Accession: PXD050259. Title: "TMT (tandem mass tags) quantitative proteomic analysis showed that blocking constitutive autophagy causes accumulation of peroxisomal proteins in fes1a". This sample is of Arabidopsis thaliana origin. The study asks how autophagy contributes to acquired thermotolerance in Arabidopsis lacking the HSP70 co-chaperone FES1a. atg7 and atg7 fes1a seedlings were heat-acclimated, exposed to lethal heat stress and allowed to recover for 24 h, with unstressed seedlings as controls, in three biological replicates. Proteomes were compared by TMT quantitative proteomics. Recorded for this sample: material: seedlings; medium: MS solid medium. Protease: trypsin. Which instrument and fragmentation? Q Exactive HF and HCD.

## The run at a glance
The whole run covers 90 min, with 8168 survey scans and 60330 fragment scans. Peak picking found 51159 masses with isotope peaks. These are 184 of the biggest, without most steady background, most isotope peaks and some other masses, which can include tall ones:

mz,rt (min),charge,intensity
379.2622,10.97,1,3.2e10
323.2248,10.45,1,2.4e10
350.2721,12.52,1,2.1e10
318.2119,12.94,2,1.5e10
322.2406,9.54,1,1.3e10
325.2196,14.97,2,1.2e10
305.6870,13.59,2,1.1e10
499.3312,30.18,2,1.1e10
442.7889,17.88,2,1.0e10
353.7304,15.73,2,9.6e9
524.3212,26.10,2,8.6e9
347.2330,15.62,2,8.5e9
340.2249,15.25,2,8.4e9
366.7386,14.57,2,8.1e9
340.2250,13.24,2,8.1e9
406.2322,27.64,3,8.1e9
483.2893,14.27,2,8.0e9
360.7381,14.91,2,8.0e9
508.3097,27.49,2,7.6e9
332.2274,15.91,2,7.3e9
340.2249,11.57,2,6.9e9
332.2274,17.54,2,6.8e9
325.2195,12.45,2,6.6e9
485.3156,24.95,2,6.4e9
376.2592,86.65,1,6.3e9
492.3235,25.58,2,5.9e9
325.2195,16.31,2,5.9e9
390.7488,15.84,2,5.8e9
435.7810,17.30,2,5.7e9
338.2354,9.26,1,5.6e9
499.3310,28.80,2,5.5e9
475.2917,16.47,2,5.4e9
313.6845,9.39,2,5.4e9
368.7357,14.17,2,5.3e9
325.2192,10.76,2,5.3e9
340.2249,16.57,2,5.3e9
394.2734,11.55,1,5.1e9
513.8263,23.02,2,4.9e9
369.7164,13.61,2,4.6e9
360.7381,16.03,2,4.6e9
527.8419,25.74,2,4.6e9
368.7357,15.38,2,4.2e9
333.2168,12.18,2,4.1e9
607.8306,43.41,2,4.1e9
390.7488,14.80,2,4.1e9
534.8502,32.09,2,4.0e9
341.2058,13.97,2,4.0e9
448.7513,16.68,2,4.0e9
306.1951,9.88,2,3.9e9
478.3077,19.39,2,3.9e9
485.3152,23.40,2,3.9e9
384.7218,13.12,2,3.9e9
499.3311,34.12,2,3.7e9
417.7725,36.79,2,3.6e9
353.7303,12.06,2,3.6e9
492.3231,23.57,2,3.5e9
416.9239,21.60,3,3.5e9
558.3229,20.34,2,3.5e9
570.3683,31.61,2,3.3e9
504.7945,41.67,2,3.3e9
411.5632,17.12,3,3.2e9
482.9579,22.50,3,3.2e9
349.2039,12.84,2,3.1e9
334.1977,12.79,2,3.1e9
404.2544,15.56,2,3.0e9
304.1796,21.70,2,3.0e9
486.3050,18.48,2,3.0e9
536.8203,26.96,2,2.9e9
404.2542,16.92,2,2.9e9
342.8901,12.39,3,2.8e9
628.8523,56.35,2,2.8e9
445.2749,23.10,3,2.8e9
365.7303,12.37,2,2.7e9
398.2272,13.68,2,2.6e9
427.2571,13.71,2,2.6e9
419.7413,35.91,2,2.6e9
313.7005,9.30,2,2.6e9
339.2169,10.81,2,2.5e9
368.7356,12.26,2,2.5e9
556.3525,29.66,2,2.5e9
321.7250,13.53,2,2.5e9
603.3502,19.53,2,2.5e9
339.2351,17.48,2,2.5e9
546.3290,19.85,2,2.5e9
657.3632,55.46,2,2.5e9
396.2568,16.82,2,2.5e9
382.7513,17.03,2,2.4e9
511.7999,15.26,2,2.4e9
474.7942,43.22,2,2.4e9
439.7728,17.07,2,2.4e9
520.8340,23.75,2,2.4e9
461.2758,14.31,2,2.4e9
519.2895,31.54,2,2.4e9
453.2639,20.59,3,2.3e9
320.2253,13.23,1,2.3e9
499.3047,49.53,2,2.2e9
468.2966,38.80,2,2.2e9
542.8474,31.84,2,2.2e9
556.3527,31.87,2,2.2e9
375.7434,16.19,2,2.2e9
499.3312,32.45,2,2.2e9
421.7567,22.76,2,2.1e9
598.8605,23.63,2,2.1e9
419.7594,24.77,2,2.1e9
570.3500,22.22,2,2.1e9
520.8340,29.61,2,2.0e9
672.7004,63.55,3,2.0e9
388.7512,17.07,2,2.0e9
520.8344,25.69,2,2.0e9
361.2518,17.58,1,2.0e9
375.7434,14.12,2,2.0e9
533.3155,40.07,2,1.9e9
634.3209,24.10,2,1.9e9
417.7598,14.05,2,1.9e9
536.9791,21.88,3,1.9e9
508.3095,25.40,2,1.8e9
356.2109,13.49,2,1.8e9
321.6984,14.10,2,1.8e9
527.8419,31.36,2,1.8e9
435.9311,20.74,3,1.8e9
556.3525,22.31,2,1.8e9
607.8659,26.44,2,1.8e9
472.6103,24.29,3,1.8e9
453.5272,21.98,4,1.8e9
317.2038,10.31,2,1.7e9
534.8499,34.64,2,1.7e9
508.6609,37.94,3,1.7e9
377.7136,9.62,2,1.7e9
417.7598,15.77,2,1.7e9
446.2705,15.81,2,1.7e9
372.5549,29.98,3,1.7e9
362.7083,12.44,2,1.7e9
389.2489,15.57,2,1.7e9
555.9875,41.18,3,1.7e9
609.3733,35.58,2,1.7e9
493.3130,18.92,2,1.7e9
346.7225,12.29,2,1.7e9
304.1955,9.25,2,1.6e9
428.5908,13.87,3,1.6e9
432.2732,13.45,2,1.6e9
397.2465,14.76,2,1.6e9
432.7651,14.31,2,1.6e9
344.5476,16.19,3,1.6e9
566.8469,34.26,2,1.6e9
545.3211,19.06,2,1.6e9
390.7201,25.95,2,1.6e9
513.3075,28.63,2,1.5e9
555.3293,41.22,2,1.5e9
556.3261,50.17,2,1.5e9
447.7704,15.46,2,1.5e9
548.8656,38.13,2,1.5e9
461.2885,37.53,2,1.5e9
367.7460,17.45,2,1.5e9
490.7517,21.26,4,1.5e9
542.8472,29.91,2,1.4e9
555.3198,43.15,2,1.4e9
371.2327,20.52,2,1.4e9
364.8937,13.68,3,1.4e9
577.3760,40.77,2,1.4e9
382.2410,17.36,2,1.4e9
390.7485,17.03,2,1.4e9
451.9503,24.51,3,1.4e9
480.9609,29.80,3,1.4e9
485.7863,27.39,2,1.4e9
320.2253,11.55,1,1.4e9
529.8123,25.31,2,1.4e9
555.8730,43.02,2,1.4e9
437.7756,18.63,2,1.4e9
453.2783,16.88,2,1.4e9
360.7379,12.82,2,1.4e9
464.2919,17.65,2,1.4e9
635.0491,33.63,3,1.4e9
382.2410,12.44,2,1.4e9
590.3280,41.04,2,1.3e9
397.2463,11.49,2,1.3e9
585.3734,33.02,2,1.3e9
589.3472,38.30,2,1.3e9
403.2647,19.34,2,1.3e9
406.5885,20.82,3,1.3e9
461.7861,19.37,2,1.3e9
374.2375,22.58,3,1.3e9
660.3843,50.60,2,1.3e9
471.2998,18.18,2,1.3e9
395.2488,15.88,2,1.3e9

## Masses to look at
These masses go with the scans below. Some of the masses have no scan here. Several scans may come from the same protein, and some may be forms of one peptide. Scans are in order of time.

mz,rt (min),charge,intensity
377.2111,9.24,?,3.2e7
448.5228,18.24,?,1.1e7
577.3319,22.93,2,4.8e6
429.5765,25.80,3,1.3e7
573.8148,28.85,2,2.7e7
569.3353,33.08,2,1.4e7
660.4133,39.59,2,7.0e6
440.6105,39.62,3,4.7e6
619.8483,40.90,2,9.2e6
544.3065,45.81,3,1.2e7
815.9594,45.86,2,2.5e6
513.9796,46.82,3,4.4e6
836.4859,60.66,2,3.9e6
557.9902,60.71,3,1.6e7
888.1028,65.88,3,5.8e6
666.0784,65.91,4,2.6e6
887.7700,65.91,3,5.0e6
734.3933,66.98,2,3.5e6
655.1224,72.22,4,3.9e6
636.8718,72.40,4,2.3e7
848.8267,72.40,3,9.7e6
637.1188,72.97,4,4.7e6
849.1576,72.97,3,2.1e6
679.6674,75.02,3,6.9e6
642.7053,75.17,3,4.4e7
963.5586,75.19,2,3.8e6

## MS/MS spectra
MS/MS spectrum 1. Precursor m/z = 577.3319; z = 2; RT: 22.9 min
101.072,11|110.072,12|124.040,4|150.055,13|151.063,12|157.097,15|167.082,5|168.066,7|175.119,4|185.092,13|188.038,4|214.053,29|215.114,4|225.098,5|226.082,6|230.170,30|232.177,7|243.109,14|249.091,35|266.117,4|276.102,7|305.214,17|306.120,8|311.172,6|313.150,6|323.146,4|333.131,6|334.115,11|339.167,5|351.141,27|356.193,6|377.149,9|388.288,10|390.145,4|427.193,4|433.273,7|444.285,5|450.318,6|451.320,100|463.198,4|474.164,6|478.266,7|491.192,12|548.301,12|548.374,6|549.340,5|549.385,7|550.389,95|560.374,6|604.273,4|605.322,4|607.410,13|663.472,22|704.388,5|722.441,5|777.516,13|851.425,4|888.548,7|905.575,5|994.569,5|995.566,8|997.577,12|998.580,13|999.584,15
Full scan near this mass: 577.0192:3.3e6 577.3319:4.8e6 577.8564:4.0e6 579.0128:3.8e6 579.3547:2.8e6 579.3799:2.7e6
Top candidate: TM[Oxidation]QNIVK[TMTpro] [very strong, 99%]
Protein: Beta-glucosidase 44 (BGLU44, Q9LV33)
Marked peaks: 451.320: y1, 550.389: y2, 249.091: b2, 663.472: y3, 305.214: intact tag, 777.516: y4, 185.092: b2-CH4SO, 491.192: b4, 101.072: imm. Q, 377.149: b3, 888.548: y5-NH3, 313.150: b3-CH4SO, 474.164: b4-NH3, 356.193: internal QNI, 905.575: y5, 427.193: b4-CH4SO, 463.198: a4, 390.145: internal M[Oxidation]QN, 604.273: b5

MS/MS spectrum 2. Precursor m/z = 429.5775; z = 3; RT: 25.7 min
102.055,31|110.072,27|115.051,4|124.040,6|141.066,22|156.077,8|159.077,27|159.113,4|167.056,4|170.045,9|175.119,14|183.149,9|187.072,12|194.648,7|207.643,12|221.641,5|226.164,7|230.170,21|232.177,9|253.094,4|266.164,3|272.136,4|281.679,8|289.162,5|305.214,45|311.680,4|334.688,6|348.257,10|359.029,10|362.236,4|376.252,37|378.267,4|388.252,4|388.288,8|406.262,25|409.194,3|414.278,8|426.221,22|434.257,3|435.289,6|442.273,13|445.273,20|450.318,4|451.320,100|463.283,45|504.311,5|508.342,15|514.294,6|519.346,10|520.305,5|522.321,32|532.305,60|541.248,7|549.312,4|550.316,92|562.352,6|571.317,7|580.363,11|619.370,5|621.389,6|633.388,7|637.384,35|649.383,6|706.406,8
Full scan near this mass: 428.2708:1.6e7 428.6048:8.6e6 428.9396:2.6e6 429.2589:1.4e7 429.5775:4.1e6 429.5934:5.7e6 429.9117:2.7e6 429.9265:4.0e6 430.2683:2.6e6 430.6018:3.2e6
Top candidate: [TMTpro]-TLNLDHNR [strong, 90%]
Protein: Probably inactive leucine-rich repeat receptor-like protein kinase IMK2 (IMK2, Q9SCT4)
Marked peaks: 305.214: intact tag, 110.072: imm. H, 406.262: b1, 426.221: y3, 175.119: y1, 519.346: b2, 541.248: y4, 633.388: b3, 289.162: y2, 378.267: a1, 272.136: y2-NH3, 409.194: y3-NH3
Probably co-isolated: [TMTpro]-ASSVGEK[TMTpro] (3+), giving 451.320: y1, 463.283: b2, 550.316: b3, 580.363: y2, 637.384: y3, 649.383: b4, 706.406: b5

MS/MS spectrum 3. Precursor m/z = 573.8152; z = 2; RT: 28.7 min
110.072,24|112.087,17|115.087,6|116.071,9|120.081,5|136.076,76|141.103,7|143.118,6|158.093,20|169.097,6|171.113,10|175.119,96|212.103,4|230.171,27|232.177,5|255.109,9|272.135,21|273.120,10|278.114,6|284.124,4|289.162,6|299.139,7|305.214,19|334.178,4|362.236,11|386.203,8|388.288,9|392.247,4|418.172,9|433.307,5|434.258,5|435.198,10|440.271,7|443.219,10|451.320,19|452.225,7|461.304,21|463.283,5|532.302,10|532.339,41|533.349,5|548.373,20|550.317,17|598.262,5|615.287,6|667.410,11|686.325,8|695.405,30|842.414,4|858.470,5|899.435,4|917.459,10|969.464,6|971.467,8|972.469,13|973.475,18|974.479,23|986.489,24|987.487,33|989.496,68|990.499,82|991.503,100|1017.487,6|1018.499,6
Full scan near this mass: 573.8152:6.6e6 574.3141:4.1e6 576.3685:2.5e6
Top candidate: [TMTpro]-GVAYYNR [very strong, 99%]
Protein: Beta-glucosidase 44 (BGLU44, Q9LV33) (or a close relative)
Marked peaks: 175.119: y1, 136.076: imm. Y, 532.339: b3, 695.405: b4, 461.304: b2, 272.135: y2-NH3, 158.093: y1-NH3, 305.214: intact tag, 112.087: imm. R-NH3, 362.236: b1, 667.410: a4, 435.198: y3-NH3, 686.325: y5, 452.225: y3, 615.287: y4, 289.162: y2, 858.470: b5, 433.307: a2, 598.262: y4-NH3, 334.178: internal VAY

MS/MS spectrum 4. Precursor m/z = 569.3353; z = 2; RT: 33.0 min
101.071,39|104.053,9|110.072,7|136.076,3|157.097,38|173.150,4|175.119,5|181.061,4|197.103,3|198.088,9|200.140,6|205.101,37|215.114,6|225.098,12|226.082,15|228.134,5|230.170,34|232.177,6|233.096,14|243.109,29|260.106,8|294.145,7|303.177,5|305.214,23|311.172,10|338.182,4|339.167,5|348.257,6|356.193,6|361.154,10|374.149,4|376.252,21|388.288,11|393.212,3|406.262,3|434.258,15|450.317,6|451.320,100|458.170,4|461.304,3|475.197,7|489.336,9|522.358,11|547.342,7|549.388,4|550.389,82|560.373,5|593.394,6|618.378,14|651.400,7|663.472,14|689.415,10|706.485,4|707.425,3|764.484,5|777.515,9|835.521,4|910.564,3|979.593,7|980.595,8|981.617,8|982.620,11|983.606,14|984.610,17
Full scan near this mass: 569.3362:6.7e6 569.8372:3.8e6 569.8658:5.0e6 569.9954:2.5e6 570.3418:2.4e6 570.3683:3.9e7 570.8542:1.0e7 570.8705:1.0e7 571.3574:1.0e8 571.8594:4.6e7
Against scan 1, the neutral mass is about 15.99 Da lighter. The peaks in common include scan 1's y1, y2, y3 and y4. Shifted by that mass: scan 1's b2 to 233.096, b3 to 361.154, b4 to 475.197.
Top candidate: TMQNIVK[TMTpro] [strong, 95%]
Protein: Beta-glucosidase 44 (BGLU44, Q9LV33)
Marked peaks: 451.320: y1, 550.389: y2, 101.071: imm. Q, 205.101: a2, 305.214: intact tag, 663.472: y3, 233.096: b2, 361.154: b3, 777.515: y4, 104.053: imm. M, 475.197: b4, 356.193: internal QNI, 374.149: internal MQN, 458.170: b4-NH3

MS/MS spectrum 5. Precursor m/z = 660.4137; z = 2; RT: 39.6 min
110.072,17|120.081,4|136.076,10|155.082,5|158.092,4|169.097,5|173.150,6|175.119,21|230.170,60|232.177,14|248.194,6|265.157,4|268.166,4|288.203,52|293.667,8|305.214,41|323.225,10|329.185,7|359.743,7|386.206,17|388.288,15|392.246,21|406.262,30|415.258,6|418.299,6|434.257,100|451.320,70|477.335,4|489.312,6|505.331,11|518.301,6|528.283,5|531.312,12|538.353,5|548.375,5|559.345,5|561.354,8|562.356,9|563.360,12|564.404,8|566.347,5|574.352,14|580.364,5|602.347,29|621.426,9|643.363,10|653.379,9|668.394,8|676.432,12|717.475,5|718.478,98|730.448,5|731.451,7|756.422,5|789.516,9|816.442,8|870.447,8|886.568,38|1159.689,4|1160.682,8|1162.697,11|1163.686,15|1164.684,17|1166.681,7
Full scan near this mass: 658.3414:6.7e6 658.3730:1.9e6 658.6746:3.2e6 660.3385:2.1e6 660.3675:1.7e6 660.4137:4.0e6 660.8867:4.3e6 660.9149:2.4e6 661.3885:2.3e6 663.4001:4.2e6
Top candidate: [TMTpro]-EPAPGLK[TMTpro] [very strong, 99%]
Protein: Mitochondrial outer membrane protein porin 3 (VDAC3, Q9SMX3)
Marked peaks: 434.257: b1, 718.478: y4, 451.320: y1, 305.214: intact tag, 886.568: y6, 406.262: a1, 602.347: b3, 574.352: a3, 531.312: b2, 621.426: y3, 789.516: y5, 564.404: y2, 359.743: y4++, 169.097: internal PA, 756.422: b5, 155.082: internal PG, 268.166: internal PGL

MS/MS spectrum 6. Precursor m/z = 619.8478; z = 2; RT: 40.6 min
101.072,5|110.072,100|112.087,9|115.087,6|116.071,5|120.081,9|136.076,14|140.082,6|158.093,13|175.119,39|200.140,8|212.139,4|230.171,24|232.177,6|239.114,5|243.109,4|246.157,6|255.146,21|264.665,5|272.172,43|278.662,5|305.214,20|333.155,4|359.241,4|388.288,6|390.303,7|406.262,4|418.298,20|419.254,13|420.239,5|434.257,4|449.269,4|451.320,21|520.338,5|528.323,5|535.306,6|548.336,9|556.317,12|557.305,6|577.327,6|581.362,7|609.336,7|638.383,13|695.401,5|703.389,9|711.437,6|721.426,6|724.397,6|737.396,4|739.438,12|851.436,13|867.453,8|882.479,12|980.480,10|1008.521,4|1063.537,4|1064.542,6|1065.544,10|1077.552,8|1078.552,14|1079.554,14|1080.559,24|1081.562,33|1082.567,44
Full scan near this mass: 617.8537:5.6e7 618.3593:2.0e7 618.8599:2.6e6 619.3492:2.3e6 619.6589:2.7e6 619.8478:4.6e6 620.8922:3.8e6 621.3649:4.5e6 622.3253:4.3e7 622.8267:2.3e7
Top candidate: [TMTpro]-TEFGQVPR via the M+1 peak [very strong, 99%]
Protein: Alpha-mannosidase At3g26720 (At3g26720, P94078)
Marked peaks: 272.172: y2, 175.119: y1, 255.146: y2-NH3, 305.214: intact tag, 158.093: y1-NH3, 556.317: y5, 112.087: imm. R-NH3, 703.389: y6, 120.081: imm. F, 867.453: b5, 535.306: b2, 278.662: y5++, 101.072: imm. Q, 406.262: b1, 333.155: internal FGQ

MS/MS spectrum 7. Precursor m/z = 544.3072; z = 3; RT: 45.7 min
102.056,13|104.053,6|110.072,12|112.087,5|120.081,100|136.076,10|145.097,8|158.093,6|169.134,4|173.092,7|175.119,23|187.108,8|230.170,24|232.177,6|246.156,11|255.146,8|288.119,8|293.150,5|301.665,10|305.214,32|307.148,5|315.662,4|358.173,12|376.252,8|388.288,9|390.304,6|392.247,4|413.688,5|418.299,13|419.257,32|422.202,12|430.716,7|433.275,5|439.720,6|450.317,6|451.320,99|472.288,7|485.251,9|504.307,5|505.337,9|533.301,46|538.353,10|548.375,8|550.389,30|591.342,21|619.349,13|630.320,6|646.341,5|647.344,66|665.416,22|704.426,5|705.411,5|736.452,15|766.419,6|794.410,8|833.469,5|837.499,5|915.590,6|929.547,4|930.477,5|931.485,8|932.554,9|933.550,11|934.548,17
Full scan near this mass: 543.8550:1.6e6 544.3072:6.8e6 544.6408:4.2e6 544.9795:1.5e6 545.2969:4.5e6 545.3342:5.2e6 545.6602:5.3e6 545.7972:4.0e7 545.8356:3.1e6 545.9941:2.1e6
Top candidate: [TMTpro]-NNNFTADVK[TMTpro] [very strong, 99%]
Protein: Mitochondrial outer membrane protein porin 3 (VDAC3, Q9SMX3)
Marked peaks: 120.081: imm. F, 451.320: y1, 647.344: b3, 533.301: b2, 305.214: intact tag, 419.257: b1, 550.389: y2, 665.416: y3, 736.452: y4, 619.349: a3, 288.119: internal TAD, 145.097: internal TA-CO, 794.410: b4, 173.092: internal TA, 766.419: a4, 630.320: b3-NH3, 837.499: y5

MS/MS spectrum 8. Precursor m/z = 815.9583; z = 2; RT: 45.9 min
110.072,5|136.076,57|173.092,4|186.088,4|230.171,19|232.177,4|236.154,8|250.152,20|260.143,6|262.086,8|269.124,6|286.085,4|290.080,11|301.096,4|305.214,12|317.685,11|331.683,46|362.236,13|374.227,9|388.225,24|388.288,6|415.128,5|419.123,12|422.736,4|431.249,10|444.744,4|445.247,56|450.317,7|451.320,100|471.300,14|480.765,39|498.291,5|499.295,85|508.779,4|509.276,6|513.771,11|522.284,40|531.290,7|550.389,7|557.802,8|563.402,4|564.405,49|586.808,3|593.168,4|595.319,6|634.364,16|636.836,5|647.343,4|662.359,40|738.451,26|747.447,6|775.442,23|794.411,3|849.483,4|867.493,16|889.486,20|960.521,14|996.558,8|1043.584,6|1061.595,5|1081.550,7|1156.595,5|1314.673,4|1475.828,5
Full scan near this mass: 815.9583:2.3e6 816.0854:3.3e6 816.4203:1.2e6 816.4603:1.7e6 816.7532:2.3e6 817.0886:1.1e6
The same neutral mass as scan 7, at another charge and at about the same time. Recurring here: scan 7's b3, b4, y1 and y2.
Top candidate: [TMTpro]-NNNFTADVK[TMTpro] [strong, 90%]
Protein: Mitochondrial outer membrane protein porin 3 (VDAC3, Q9SMX3)
Marked peaks: 451.320: y1, 305.214: intact tag, 550.389: y2, 647.343: b3, 794.411: b4

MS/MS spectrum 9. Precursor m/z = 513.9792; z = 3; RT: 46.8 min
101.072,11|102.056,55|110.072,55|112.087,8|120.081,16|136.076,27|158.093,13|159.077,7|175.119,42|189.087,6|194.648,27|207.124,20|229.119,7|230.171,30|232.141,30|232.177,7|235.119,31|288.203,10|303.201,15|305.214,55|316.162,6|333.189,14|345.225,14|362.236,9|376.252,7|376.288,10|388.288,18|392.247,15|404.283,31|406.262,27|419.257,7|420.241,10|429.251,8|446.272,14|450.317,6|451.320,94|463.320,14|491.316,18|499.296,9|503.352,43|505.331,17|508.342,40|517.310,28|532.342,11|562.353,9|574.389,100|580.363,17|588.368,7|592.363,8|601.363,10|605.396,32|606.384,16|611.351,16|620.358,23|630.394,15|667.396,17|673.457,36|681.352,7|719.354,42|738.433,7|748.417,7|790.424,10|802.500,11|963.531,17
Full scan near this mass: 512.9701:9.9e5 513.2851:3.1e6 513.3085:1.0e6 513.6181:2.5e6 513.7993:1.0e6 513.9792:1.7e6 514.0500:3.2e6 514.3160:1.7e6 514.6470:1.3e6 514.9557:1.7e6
Top candidate: [TMTpro]-VVAVEASEK[TMTpro] [very strong, 99%]
Protein: Probable protein arginine N-methyltransferase 3 (PRMT3, Q0WVD6)
Marked peaks: 574.389: b3, 451.320: y1, 305.214: intact tag, 102.056: imm. E, 503.352: b2, 673.457: b4, 404.283: b1, 667.396: y3, 580.363: y2, 802.500: b5, 376.288: a1, 562.353: y2-H2O, 738.433: y4

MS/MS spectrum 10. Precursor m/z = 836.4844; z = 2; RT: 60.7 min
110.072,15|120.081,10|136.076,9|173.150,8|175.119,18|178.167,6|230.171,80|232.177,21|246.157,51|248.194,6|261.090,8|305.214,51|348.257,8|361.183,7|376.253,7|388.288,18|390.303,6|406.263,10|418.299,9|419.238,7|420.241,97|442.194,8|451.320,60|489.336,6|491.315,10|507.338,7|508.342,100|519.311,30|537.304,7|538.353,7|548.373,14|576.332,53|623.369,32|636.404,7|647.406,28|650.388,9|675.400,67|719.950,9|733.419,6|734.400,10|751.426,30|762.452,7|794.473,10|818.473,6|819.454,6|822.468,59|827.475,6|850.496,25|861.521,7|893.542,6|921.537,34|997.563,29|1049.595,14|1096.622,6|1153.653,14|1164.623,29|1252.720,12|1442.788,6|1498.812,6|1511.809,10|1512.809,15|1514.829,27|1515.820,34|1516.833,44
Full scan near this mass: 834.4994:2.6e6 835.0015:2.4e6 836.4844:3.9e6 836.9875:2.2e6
Top candidate: [TMTpro]-DVGVFVQDGK[TMTpro] [very strong, 99%]
Protein: Kunitz trypsin inhibitor 5 (KTI5, Q9LMU2)
Marked peaks: 508.342: y2, 420.241: b1, 675.400: b4, 451.320: y1, 822.468: b5, 576.332: b3, 305.214: intact tag, 921.537: b6, 623.369: y3, 751.426: y4, 519.311: b2, 1164.623: b8, 997.563: y6, 647.406: a4, 850.496: y5, 1153.653: y8, 1049.595: b7, 1252.720: y9, 794.473: a5, 491.315: a2, 734.400: y4-NH3, 120.081: imm. F, 893.542: a6, 827.475: precursor-H2O++, 733.419: y4-H2O

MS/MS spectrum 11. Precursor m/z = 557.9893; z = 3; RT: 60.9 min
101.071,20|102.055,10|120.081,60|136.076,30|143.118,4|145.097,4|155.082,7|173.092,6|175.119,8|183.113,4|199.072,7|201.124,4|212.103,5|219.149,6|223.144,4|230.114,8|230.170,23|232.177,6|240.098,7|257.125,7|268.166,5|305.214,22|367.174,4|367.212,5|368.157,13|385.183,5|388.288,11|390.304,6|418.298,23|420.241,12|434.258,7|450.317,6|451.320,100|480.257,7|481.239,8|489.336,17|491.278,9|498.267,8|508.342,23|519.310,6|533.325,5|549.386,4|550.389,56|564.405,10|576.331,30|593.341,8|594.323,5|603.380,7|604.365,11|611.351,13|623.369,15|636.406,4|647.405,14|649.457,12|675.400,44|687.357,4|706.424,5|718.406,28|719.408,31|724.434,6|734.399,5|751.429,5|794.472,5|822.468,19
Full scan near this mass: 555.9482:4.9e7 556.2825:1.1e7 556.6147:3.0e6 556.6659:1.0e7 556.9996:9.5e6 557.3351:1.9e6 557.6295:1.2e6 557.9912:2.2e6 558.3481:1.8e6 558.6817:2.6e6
Same neutral mass as scan 10, at another charge and at about the same time. Shared peaks include that scan's b2, b3, b4, b5, y1, y2, y3 and y4.
Top candidate: [TMTpro]-DVGVFVQDGK[TMTpro] [very strong, 99%]
Protein: Kunitz trypsin inhibitor 5 (KTI5, Q9LMU2)
Marked peaks: 451.320: y1, 120.081: imm. F, 675.400: b4, 576.331: b3, 508.342: y2, 305.214: intact tag, 101.071: imm. Q, 822.468: b5, 623.369: y3, 647.405: a4, 420.241: b1, 519.310: b2, 734.399: y4-NH3, 794.472: a5, 751.429: y4, 367.212: y4-H2O++

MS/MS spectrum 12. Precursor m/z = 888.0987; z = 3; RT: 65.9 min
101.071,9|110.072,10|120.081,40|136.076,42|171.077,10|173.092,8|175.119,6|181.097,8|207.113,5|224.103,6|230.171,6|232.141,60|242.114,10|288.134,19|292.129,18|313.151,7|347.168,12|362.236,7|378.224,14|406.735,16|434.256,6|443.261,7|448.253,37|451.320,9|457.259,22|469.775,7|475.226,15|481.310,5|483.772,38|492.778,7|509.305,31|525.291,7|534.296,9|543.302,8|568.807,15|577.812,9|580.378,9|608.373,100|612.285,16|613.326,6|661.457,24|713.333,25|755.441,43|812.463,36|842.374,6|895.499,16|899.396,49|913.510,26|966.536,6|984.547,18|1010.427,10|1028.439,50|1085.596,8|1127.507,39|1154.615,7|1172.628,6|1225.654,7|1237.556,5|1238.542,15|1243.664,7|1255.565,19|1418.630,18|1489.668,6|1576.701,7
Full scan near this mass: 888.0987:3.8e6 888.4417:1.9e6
Top candidate: [TMTpro]-GFVFGTATSAYQVEGETHQDGR via the M+1 peak [very strong, 99%]
Protein: Beta-glucosidase 44 (BGLU44, Q9LV33)
Marked peaks: 608.373: b3, 232.141: y2, 1028.439: y9, 899.396: y8, 755.441: b4, 136.076: imm. Y, 120.081: imm. F, 1127.507: y10, 812.463: b5, 509.305: b2, 913.510: b6, 713.333: y6, 1255.565: y11, 984.547: b7, 292.129: internal YQ, 1418.630: y12, 612.285: y5, 895.499: b6-H2O, 475.226: y4, 1238.542: y11-NH3, 347.168: y3, 1010.427: y9-H2O, 110.072: imm. H, 580.378: a3, 101.071: imm. Q, 1085.596: b8, 173.092: internal TA, 1243.664: b10, 1154.615: b9-H2O, 362.236: b1, 1225.654: b10-H2O, 1576.701: y14, 175.119: y1, 842.374: y7, 966.536: b7-H2O, 1489.668: y13, 1172.628: b9, 1237.556: y11-H2O, 481.310: a2

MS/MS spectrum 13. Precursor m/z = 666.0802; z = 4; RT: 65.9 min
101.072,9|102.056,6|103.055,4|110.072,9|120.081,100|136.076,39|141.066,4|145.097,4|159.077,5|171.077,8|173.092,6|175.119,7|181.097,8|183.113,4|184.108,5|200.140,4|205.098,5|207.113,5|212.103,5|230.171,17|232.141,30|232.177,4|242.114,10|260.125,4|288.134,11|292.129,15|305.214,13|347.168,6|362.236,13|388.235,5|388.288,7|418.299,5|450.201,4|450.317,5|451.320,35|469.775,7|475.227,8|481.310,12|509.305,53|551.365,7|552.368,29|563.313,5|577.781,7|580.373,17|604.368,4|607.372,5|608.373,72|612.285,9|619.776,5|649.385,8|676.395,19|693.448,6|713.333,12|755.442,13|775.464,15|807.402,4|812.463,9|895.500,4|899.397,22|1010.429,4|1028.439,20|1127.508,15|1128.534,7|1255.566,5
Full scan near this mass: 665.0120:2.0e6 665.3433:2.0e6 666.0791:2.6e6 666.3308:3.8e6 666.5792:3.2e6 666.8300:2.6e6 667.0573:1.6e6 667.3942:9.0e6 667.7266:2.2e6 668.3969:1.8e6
Top candidate: [TMTpro]-GFVFGTATSAYQVEGETHQDGR [very strong, 99%]
Protein: Beta-glucosidase 44 (BGLU44, Q9LV33)
Marked peaks: 120.081: imm. F, 608.373: b3, 509.305: b2, 136.076: imm. Y, 232.141: y2, 899.397: y8, 1028.439: y9, 580.373: a3, 1127.508: y10, 292.129: internal YQ, 755.442: b4, 362.236: b1, 305.214: intact tag, 481.310: a2, 713.333: y6, 242.114: internal ATS-H2O, 812.463: b5, 612.285: y5, 101.072: imm. Q, 110.072: imm. H, 475.227: y4, 175.119: y1, 102.056: imm. E, 347.168: y3, 173.092: internal TA, 159.077: internal GT, 1255.566: y11, 619.776: y11-NH3++, 205.098: internal FG, 450.201: y8++, 145.097: internal TA-CO, 141.066: internal GT-H2O, 1010.429: y9-H2O, 895.500: b6-H2O, 260.125: internal ATS

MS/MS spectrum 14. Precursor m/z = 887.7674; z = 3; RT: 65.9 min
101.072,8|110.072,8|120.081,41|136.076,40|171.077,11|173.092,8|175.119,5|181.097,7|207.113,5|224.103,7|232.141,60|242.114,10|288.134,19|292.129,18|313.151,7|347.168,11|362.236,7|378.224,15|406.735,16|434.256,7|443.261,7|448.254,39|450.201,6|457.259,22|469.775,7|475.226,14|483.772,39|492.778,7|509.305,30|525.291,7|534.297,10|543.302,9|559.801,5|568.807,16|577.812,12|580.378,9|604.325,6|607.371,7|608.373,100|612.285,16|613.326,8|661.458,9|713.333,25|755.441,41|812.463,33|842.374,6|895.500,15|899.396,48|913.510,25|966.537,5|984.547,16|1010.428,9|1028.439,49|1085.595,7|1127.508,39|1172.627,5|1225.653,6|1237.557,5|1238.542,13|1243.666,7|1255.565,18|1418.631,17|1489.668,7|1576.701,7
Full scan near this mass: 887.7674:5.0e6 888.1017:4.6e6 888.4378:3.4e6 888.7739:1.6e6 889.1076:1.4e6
Same neutral mass as scan 13, in a different charge state and at about the same time. The peaks in common include that scan's y4, y5, y6, y8, y8++, y9, y10 and y11.
Top candidate: [TMTpro]-GFVFGTATSAYQVEGETHQDGR [very strong, 99%]
Protein: Beta-glucosidase 44 (BGLU44, Q9LV33)
Marked peaks: 608.373: b3, 232.141: y2, 1028.439: y9, 899.396: y8, 755.441: b4, 120.081: imm. F, 136.076: imm. Y, 1127.508: y10, 812.463: b5, 509.305: b2, 913.510: b6, 713.333: y6, 1255.565: y11, 292.129: internal YQ, 1418.631: y12, 612.285: y5, 984.547: b7, 895.500: b6-H2O, 475.226: y4, 1238.542: y11-NH3, 347.168: y3, 1010.428: y9-H2O, 580.378: a3, 110.072: imm. H, 101.072: imm. Q, 173.092: internal TA, 1085.595: b8, 362.236: b1, 1489.668: y13, 1243.666: b10, 1576.701: y14, 842.374: y7, 1225.653: b10-H2O, 450.201: y8++, 175.119: y1, 1172.627: b9, 966.537: b7-H2O, 1237.557: y11-H2O

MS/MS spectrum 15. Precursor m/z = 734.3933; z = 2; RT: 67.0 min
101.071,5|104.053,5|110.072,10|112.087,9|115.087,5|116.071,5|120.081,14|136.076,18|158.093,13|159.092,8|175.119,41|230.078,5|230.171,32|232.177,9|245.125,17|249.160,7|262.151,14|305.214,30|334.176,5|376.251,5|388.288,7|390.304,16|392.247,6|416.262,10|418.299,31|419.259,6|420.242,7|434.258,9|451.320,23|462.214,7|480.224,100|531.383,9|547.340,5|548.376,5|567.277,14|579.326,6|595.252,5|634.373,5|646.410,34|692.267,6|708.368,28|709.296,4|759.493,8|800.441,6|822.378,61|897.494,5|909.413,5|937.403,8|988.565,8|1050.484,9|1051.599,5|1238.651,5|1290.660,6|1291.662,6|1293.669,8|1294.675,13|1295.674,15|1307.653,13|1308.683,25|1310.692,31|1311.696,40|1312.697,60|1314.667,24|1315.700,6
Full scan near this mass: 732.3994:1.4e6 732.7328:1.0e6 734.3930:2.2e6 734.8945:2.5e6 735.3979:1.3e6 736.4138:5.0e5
Top candidate: [TMTpro]-LLDINDSMSR [very strong, 99%]
Protein: Golgi SNAP receptor complex member 1-2 (GOS12, O22151)
Marked peaks: 480.224: y4, 822.378: y7, 175.119: y1, 646.410: b3, 418.299: b1, 305.214: intact tag, 245.125: y2-NH3, 390.304: a1, 262.151: y2, 158.093: y1-NH3, 531.383: b2, 112.087: imm. R-NH3, 1050.484: y9, 759.493: b4, 937.403: y8, 1293.669: b9, 988.565: b6, 462.214: y4-H2O, 692.267: y6-NH3, 104.053: imm. M, 595.252: y5, 230.078: internal ND, 709.296: y6

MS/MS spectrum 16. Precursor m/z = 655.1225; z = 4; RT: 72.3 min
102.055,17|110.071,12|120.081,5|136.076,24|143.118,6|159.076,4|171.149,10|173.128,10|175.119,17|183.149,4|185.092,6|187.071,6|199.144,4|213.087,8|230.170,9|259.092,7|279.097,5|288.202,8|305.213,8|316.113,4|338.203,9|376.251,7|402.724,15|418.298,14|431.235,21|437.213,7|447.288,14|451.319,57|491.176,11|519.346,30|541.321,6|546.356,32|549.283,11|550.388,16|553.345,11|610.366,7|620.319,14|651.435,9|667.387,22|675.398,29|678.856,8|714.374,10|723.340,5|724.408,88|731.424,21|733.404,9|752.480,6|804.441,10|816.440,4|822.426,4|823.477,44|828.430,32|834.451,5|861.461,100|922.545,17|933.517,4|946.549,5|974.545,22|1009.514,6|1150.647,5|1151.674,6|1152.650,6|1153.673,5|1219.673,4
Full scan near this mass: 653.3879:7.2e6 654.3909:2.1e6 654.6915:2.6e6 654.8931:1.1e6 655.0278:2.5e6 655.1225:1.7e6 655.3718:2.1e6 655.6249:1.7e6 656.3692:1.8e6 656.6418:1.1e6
Top candidate: [TMTpro]-EN[Deamidated]AITVGTQHALDPLTTVK[TMTpro] [very strong, 98%]
Protein: Mitochondrial outer membrane protein porin 3 (VDAC3, Q9SMX3)
Marked peaks: 451.319: y1, 828.430: b13++, 102.055: imm. E, 550.388: y2, 620.319: b3, 110.071: imm. H, 549.283: b2, 714.374: b11++, 651.435: y3, 733.404: b4, 678.856: b10++, 305.213: intact tag, 437.213: internal HALD, 752.480: y4, 834.451: b5, 816.440: b5-H2O, 933.517: b6

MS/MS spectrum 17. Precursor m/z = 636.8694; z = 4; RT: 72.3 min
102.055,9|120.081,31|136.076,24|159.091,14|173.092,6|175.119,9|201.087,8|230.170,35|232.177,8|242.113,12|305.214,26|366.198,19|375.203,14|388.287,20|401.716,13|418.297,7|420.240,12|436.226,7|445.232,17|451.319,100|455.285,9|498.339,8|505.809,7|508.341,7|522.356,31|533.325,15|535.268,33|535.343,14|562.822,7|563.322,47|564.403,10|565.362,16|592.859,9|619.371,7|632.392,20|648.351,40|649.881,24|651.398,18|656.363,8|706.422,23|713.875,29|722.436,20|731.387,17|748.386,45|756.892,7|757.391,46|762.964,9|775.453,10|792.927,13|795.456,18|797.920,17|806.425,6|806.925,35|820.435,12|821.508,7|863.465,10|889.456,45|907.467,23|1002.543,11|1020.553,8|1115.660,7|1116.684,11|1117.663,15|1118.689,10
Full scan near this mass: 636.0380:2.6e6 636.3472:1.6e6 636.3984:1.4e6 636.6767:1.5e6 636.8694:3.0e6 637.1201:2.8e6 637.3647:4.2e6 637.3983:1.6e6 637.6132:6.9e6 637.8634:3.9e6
Top candidate: [TMTpro]-DDLTASLILNDK[TMTpro]GEK[TMTpro] [strong, 90%]
Protein: Mitochondrial outer membrane protein porin 3 (VDAC3, Q9SMX3)
Marked peaks: 451.319: y1, 889.456: b6-H2O, 648.351: b3, 535.268: b2, 305.214: intact tag, 649.881: y6++, 706.422: y7++, 907.467: b6, 731.387: b4-H2O, 535.343: y4++, 420.240: b1, 820.435: b5, 1002.543: b7-H2O, 762.964: y8++, 592.859: y5++, 102.055: imm. E, 1020.553: b7, 619.371: y3-H2O

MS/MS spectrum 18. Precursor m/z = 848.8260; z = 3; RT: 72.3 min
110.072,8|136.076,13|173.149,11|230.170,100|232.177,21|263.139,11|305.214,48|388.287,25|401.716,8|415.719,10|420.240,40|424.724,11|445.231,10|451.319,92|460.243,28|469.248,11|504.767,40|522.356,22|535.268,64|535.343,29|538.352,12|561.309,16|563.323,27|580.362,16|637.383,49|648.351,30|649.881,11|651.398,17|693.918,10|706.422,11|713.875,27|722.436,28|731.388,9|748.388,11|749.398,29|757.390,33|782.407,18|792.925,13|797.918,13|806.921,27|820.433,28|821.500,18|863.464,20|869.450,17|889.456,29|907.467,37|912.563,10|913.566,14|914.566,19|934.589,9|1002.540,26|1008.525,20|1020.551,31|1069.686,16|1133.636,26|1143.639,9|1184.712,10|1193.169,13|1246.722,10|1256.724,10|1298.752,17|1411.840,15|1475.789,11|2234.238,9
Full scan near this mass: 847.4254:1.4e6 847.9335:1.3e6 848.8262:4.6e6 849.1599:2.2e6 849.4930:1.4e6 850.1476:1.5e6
The same neutral mass as scan 17, at another charge and at about the same time. Shared peaks include that scan's b3, b5, b6, b7, y1, y4++, y6++ and y7++.
Top candidate: [TMTpro]-DDLTASLILNDK[TMTpro]GEK[TMTpro] [very strong, 99%]
Protein: Mitochondrial outer membrane protein porin 3 (VDAC3, Q9SMX3)
Marked peaks: 451.319: y1, 535.268: b2, 637.383: y3, 305.214: intact tag, 420.240: b1, 907.467: b6, 1020.551: b7, 648.351: b3, 889.456: b6-H2O, 535.343: y4++, 749.398: b4, 820.433: b5, 1133.636: b8, 1002.540: b7-H2O, 1298.752: y6, 1069.686: y4, 580.362: y2, 1411.840: y7, 706.422: y7++, 649.881: y6++, 1475.789: b11, 1246.722: b9, 1184.712: y5, 731.388: b4-H2O
Probably co-isolated: [TMTpro]-DGK[TMTpro]TDWDSVIVAEAK[TMTpro] (3+), giving 522.356: y2, 651.398: y3, 722.436: y4, 821.500: y5, 934.589: y6

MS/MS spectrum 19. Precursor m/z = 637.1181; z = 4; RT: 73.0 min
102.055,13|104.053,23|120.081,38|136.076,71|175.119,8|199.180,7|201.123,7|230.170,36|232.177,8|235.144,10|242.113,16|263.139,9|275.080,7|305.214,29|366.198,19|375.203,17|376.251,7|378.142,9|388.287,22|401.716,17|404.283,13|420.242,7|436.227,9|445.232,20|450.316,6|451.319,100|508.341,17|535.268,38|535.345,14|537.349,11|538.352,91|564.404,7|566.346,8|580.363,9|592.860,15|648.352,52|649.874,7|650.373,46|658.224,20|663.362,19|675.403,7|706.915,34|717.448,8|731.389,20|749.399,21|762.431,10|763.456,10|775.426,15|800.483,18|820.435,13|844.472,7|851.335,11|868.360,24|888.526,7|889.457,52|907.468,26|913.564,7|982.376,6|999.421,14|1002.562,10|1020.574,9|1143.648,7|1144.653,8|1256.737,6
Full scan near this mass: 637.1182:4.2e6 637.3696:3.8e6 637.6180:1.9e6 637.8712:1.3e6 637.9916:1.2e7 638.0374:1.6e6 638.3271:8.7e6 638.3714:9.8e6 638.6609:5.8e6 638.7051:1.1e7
Relative to scan 18, this peptide measures about 0.99 Da heavier. Shared peaks include that scan's b2, b3, b4, b5, b6, y1, y2 and y4++. Shifted by that mass, divided by the ion's charge: scan 18's y6++ to 650.373, y7++ to 706.915.
Top candidate: [TMTpro]-DDLTASLILN[Deamidated]DK[TMTpro]GEK[TMTpro] [very strong, 99%]
Protein: Mitochondrial outer membrane protein porin 3 (VDAC3, Q9SMX3)
Marked peaks: 451.319: y1, 889.457: b6-H2O, 648.352: b3, 650.373: y6++, 535.268: b2, 706.915: y7++, 305.214: intact tag, 907.468: b6, 749.399: b4, 731.389: b4-H2O, 663.362: internal N[Deamidated]DK[TMTpro], 592.860: y5++, 535.345: y4++, 820.435: b5, 102.055: imm. E, 763.456: y8++, 580.363: y2, 420.242: b1

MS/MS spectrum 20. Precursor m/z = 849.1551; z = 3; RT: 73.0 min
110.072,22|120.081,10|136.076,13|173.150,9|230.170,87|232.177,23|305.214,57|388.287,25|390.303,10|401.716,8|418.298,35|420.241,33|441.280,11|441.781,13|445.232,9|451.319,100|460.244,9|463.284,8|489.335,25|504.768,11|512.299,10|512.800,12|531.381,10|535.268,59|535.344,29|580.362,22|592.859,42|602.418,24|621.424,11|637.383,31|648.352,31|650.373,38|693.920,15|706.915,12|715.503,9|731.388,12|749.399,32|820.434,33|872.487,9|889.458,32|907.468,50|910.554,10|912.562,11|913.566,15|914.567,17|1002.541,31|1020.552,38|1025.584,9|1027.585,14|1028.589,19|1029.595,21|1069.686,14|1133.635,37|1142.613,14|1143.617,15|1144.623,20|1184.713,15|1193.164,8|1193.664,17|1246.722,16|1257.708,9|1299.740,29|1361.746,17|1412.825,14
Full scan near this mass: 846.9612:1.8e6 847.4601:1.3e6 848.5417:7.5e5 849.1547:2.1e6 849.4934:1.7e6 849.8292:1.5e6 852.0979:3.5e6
Same neutral mass as scan 19, in a different charge state and at about the same time. Recurring here: that scan's b5, b6, y1, y2, y4++, y5++, y6++ and y7++.
Top candidate: [TMTpro]-DDLTASLILN[Deamidated]DK[TMTpro]GEK[TMTpro] [very strong, 99%]
Protein: Mitochondrial outer membrane protein porin 3 (VDAC3, Q9SMX3)
Marked peaks: 451.319: y1, 535.268: b2, 305.214: intact tag, 907.468: b6, 592.859: y5++, 650.373: y6++, 1020.552: b7, 1133.635: b8, 420.241: b1, 820.434: b5, 889.458: b6-H2O, 749.399: b4, 648.352: b3, 1002.541: b7-H2O, 637.383: y3, 535.344: y4++, 1299.740: y6, 580.362: y2, 1361.746: b10, 1246.722: b9, 1184.713: y5, 1412.825: y7, 1069.686: y4, 706.915: y7++, 731.388: b4-H2O

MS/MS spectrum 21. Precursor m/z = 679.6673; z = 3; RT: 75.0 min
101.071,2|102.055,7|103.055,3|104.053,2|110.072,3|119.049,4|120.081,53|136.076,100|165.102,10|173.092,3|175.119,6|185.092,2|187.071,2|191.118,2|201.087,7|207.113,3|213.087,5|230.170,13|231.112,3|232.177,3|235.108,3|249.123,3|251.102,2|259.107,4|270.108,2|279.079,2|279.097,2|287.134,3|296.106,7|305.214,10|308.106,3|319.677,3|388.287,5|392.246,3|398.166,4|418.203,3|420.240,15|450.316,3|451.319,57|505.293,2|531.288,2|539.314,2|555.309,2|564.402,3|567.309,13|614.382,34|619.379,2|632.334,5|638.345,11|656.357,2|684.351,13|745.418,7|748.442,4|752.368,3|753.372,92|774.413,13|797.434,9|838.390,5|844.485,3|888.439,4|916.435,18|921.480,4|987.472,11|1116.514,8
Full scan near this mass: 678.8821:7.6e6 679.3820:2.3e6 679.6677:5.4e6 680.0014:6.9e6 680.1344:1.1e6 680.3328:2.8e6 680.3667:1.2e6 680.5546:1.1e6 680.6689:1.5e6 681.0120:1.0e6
Top candidate: [TMTpro]-DFADYAEFC[Carbamidomethyl]YK[TMTpro] [very strong, 99%]
Protein: Beta-glucosidase 44 (BGLU44, Q9LV33)
Marked peaks: 136.076: imm. Y, 753.372: b4, 451.319: y1, 120.081: imm. F, 614.382: y2, 916.435: b5, 420.240: b1, 774.413: y3, 567.309: b2, 638.345: b3, 987.472: b6, 305.214: intact tag, 1116.514: b7, 201.087: internal AE, 102.055: imm. E, 888.439: a5, 921.480: y4, 308.106: internal FC[Carbamidomethyl], 392.246: a1, 207.113: internal YA-CO, 235.108: internal YA, 173.092: internal AE-CO, 251.102: internal DY-CO, 279.097: internal DY, 187.071: internal AD, 539.314: a2

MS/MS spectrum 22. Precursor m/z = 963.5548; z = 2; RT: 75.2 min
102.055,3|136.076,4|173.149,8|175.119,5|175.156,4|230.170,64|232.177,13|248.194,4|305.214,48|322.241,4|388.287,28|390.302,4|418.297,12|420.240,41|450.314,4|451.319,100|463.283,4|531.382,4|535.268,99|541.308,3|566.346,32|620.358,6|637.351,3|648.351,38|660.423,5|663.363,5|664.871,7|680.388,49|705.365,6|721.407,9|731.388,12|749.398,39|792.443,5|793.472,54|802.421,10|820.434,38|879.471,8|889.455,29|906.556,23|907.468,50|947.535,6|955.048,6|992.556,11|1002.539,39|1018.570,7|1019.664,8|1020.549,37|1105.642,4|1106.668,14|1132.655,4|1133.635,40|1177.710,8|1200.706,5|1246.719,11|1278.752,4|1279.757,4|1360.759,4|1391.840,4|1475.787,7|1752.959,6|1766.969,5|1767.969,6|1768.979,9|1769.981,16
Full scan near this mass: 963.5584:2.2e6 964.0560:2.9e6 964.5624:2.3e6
Relative to scan 17, the neutral mass is about 618.35 Da lighter. Shared peaks include that scan's b1, b2, b3, b5, b6, b7 and y1.
Top candidate: [TMTpro]-DDLTASLILNDK[TMTpro] [very strong, 99%]
Protein: Mitochondrial outer membrane protein porin 3 (VDAC3, Q9SMX3)
Marked peaks: 451.319: y1, 535.268: b2, 793.472: y4, 907.468: b6, 680.388: y3, 305.214: intact tag, 420.240: b1, 1133.635: b8, 1002.539: b7-H2O, 749.398: b4, 648.351: b3, 820.434: b5, 1020.549: b7, 566.346: y2, 889.455: b6-H2O, 906.556: y5, 1106.668: y7, 731.388: b4-H2O, 992.556: a7, 1246.719: b9, 802.421: b5-H2O, 721.407: a4, 879.471: a6, 1177.710: y8, 1475.787: b11, 620.358: a3, 955.048: precursor-NH3++, 792.443: a5, 663.363: y3-NH3, 1279.757: y9 M+1, 1105.642: a8, 1278.752: y9, 1360.759: b10, 1391.840: y10

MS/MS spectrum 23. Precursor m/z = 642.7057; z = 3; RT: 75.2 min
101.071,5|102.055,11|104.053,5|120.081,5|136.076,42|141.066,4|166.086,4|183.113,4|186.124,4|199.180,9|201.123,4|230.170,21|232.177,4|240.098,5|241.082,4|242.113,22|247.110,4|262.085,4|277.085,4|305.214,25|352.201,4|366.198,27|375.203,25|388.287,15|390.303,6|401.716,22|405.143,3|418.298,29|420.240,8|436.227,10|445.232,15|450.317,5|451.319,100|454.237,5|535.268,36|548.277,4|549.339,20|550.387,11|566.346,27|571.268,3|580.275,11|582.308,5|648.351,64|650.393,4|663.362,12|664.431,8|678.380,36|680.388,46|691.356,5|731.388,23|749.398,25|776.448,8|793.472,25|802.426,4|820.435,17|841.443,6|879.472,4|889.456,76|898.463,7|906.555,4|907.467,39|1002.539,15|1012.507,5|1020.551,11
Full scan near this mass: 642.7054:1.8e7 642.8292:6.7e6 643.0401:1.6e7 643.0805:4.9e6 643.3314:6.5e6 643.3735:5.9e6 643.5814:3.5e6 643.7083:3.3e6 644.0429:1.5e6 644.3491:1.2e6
Same neutral mass as scan 22, in a different charge state and at about the same time. Shared peaks include scan 22's b5, b6, b7, y1, y2, y3, y4 and y5.
Top candidate: [TMTpro]-DDLTASLILNDK[TMTpro] [very strong, 99%]
Protein: Mitochondrial outer membrane protein porin 3 (VDAC3, Q9SMX3)
Marked peaks: 451.319: y1, 889.456: b6-H2O, 648.351: b3, 680.388: y3, 907.467: b6, 535.268: b2, 566.346: y2, 305.214: intact tag, 749.398: b4, 793.472: y4, 731.388: b4-H2O, 820.435: b5, 1002.539: b7-H2O, 663.362: y3-NH3, 1020.551: b7, 776.448: y4-NH3, 420.240: b1, 906.555: y5, 879.472: a6, 802.426: b5-H2O, 183.113: internal SL-H2O, 201.123: internal SL
Probably co-isolated: [TMTpro]-LMEYGNM[Oxidation]LVM[Oxidation]EQENVK[TMTpro] (4+), giving 549.339: b2, 550.387: y2, 664.431: y3, 678.380: b3, 841.443: b4, 898.463: b5, 1012.507: b6

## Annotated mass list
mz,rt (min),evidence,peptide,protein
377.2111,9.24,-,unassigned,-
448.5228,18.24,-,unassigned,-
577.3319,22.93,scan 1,TM[Oxidation]QNIVK[TMTpro],BGLU44
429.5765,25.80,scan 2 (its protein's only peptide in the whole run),[TMTpro]-TLNLDHNR,IMK2 (rests on one peptide)
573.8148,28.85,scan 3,[TMTpro]-GVAYYNR,BGLU44 (or a close relative)
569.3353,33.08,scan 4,TMQNIVK[TMTpro],BGLU44
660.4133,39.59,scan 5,[TMTpro]-EPAPGLK[TMTpro],VDAC3
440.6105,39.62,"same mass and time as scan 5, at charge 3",[TMTpro]-EPAPGLK[TMTpro],VDAC3
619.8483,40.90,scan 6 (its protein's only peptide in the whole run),[TMTpro]-TEFGQVPR via the M+1 peak,At3g26720 (rests on one peptide)
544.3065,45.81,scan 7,[TMTpro]-NNNFTADVK[TMTpro],VDAC3
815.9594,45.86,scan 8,[TMTpro]-NNNFTADVK[TMTpro],VDAC3
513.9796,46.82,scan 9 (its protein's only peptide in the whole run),[TMTpro]-VVAVEASEK[TMTpro],PRMT3 (rests on one peptide)
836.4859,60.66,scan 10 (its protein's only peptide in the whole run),[TMTpro]-DVGVFVQDGK[TMTpro],KTI5 (rests on one peptide)
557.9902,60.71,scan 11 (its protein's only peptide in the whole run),[TMTpro]-DVGVFVQDGK[TMTpro],KTI5 (rests on one peptide)
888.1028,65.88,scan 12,[TMTpro]-GFVFGTATSAYQVEGETHQDGR via the M+1 peak,BGLU44
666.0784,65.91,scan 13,[TMTpro]-GFVFGTATSAYQVEGETHQDGR,BGLU44
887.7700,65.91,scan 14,[TMTpro]-GFVFGTATSAYQVEGETHQDGR,BGLU44
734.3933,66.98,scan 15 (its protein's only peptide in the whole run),[TMTpro]-LLDINDSMSR,GOS12 (rests on one peptide)
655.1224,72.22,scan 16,[TMTpro]-EN[Deamidated]AITVGTQHALDPLTTVK[TMTpro],VDAC3
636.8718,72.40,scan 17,[TMTpro]-DDLTASLILNDK[TMTpro]GEK[TMTpro],VDAC3
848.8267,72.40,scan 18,[TMTpro]-DDLTASLILNDK[TMTpro]GEK[TMTpro],VDAC3
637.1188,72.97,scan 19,[TMTpro]-DDLTASLILN[Deamidated]DK[TMTpro]GEK[TMTpro],VDAC3
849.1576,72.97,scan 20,[TMTpro]-DDLTASLILN[Deamidated]DK[TMTpro]GEK[TMTpro],VDAC3
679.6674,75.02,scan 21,[TMTpro]-DFADYAEFC[Carbamidomethyl]YK[TMTpro],BGLU44
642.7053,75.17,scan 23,[TMTpro]-DDLTASLILNDK[TMTpro],VDAC3
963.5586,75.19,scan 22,[TMTpro]-DDLTASLILNDK[TMTpro],VDAC3

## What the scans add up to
- Scans 1, 3, 4, 12, 13, 14 and 21: 4 peptides of Beta-glucosidase 44 (BGLU44, Q9LV33). These scans cover residues 47-68, 135-141, 181-191 and 315-321 of its 512 residues. 1 of the peptides could also come from a close relative.
- Scans 5, 7, 8, 16, 17, 18, 19, 20, 22 and 23: 5 peptides of Mitochondrial outer membrane protein porin 3 (VDAC3, Q9SMX3). These scans cover residues 62-70, 85-91, 167-181 and 208-226 of its 274 residues.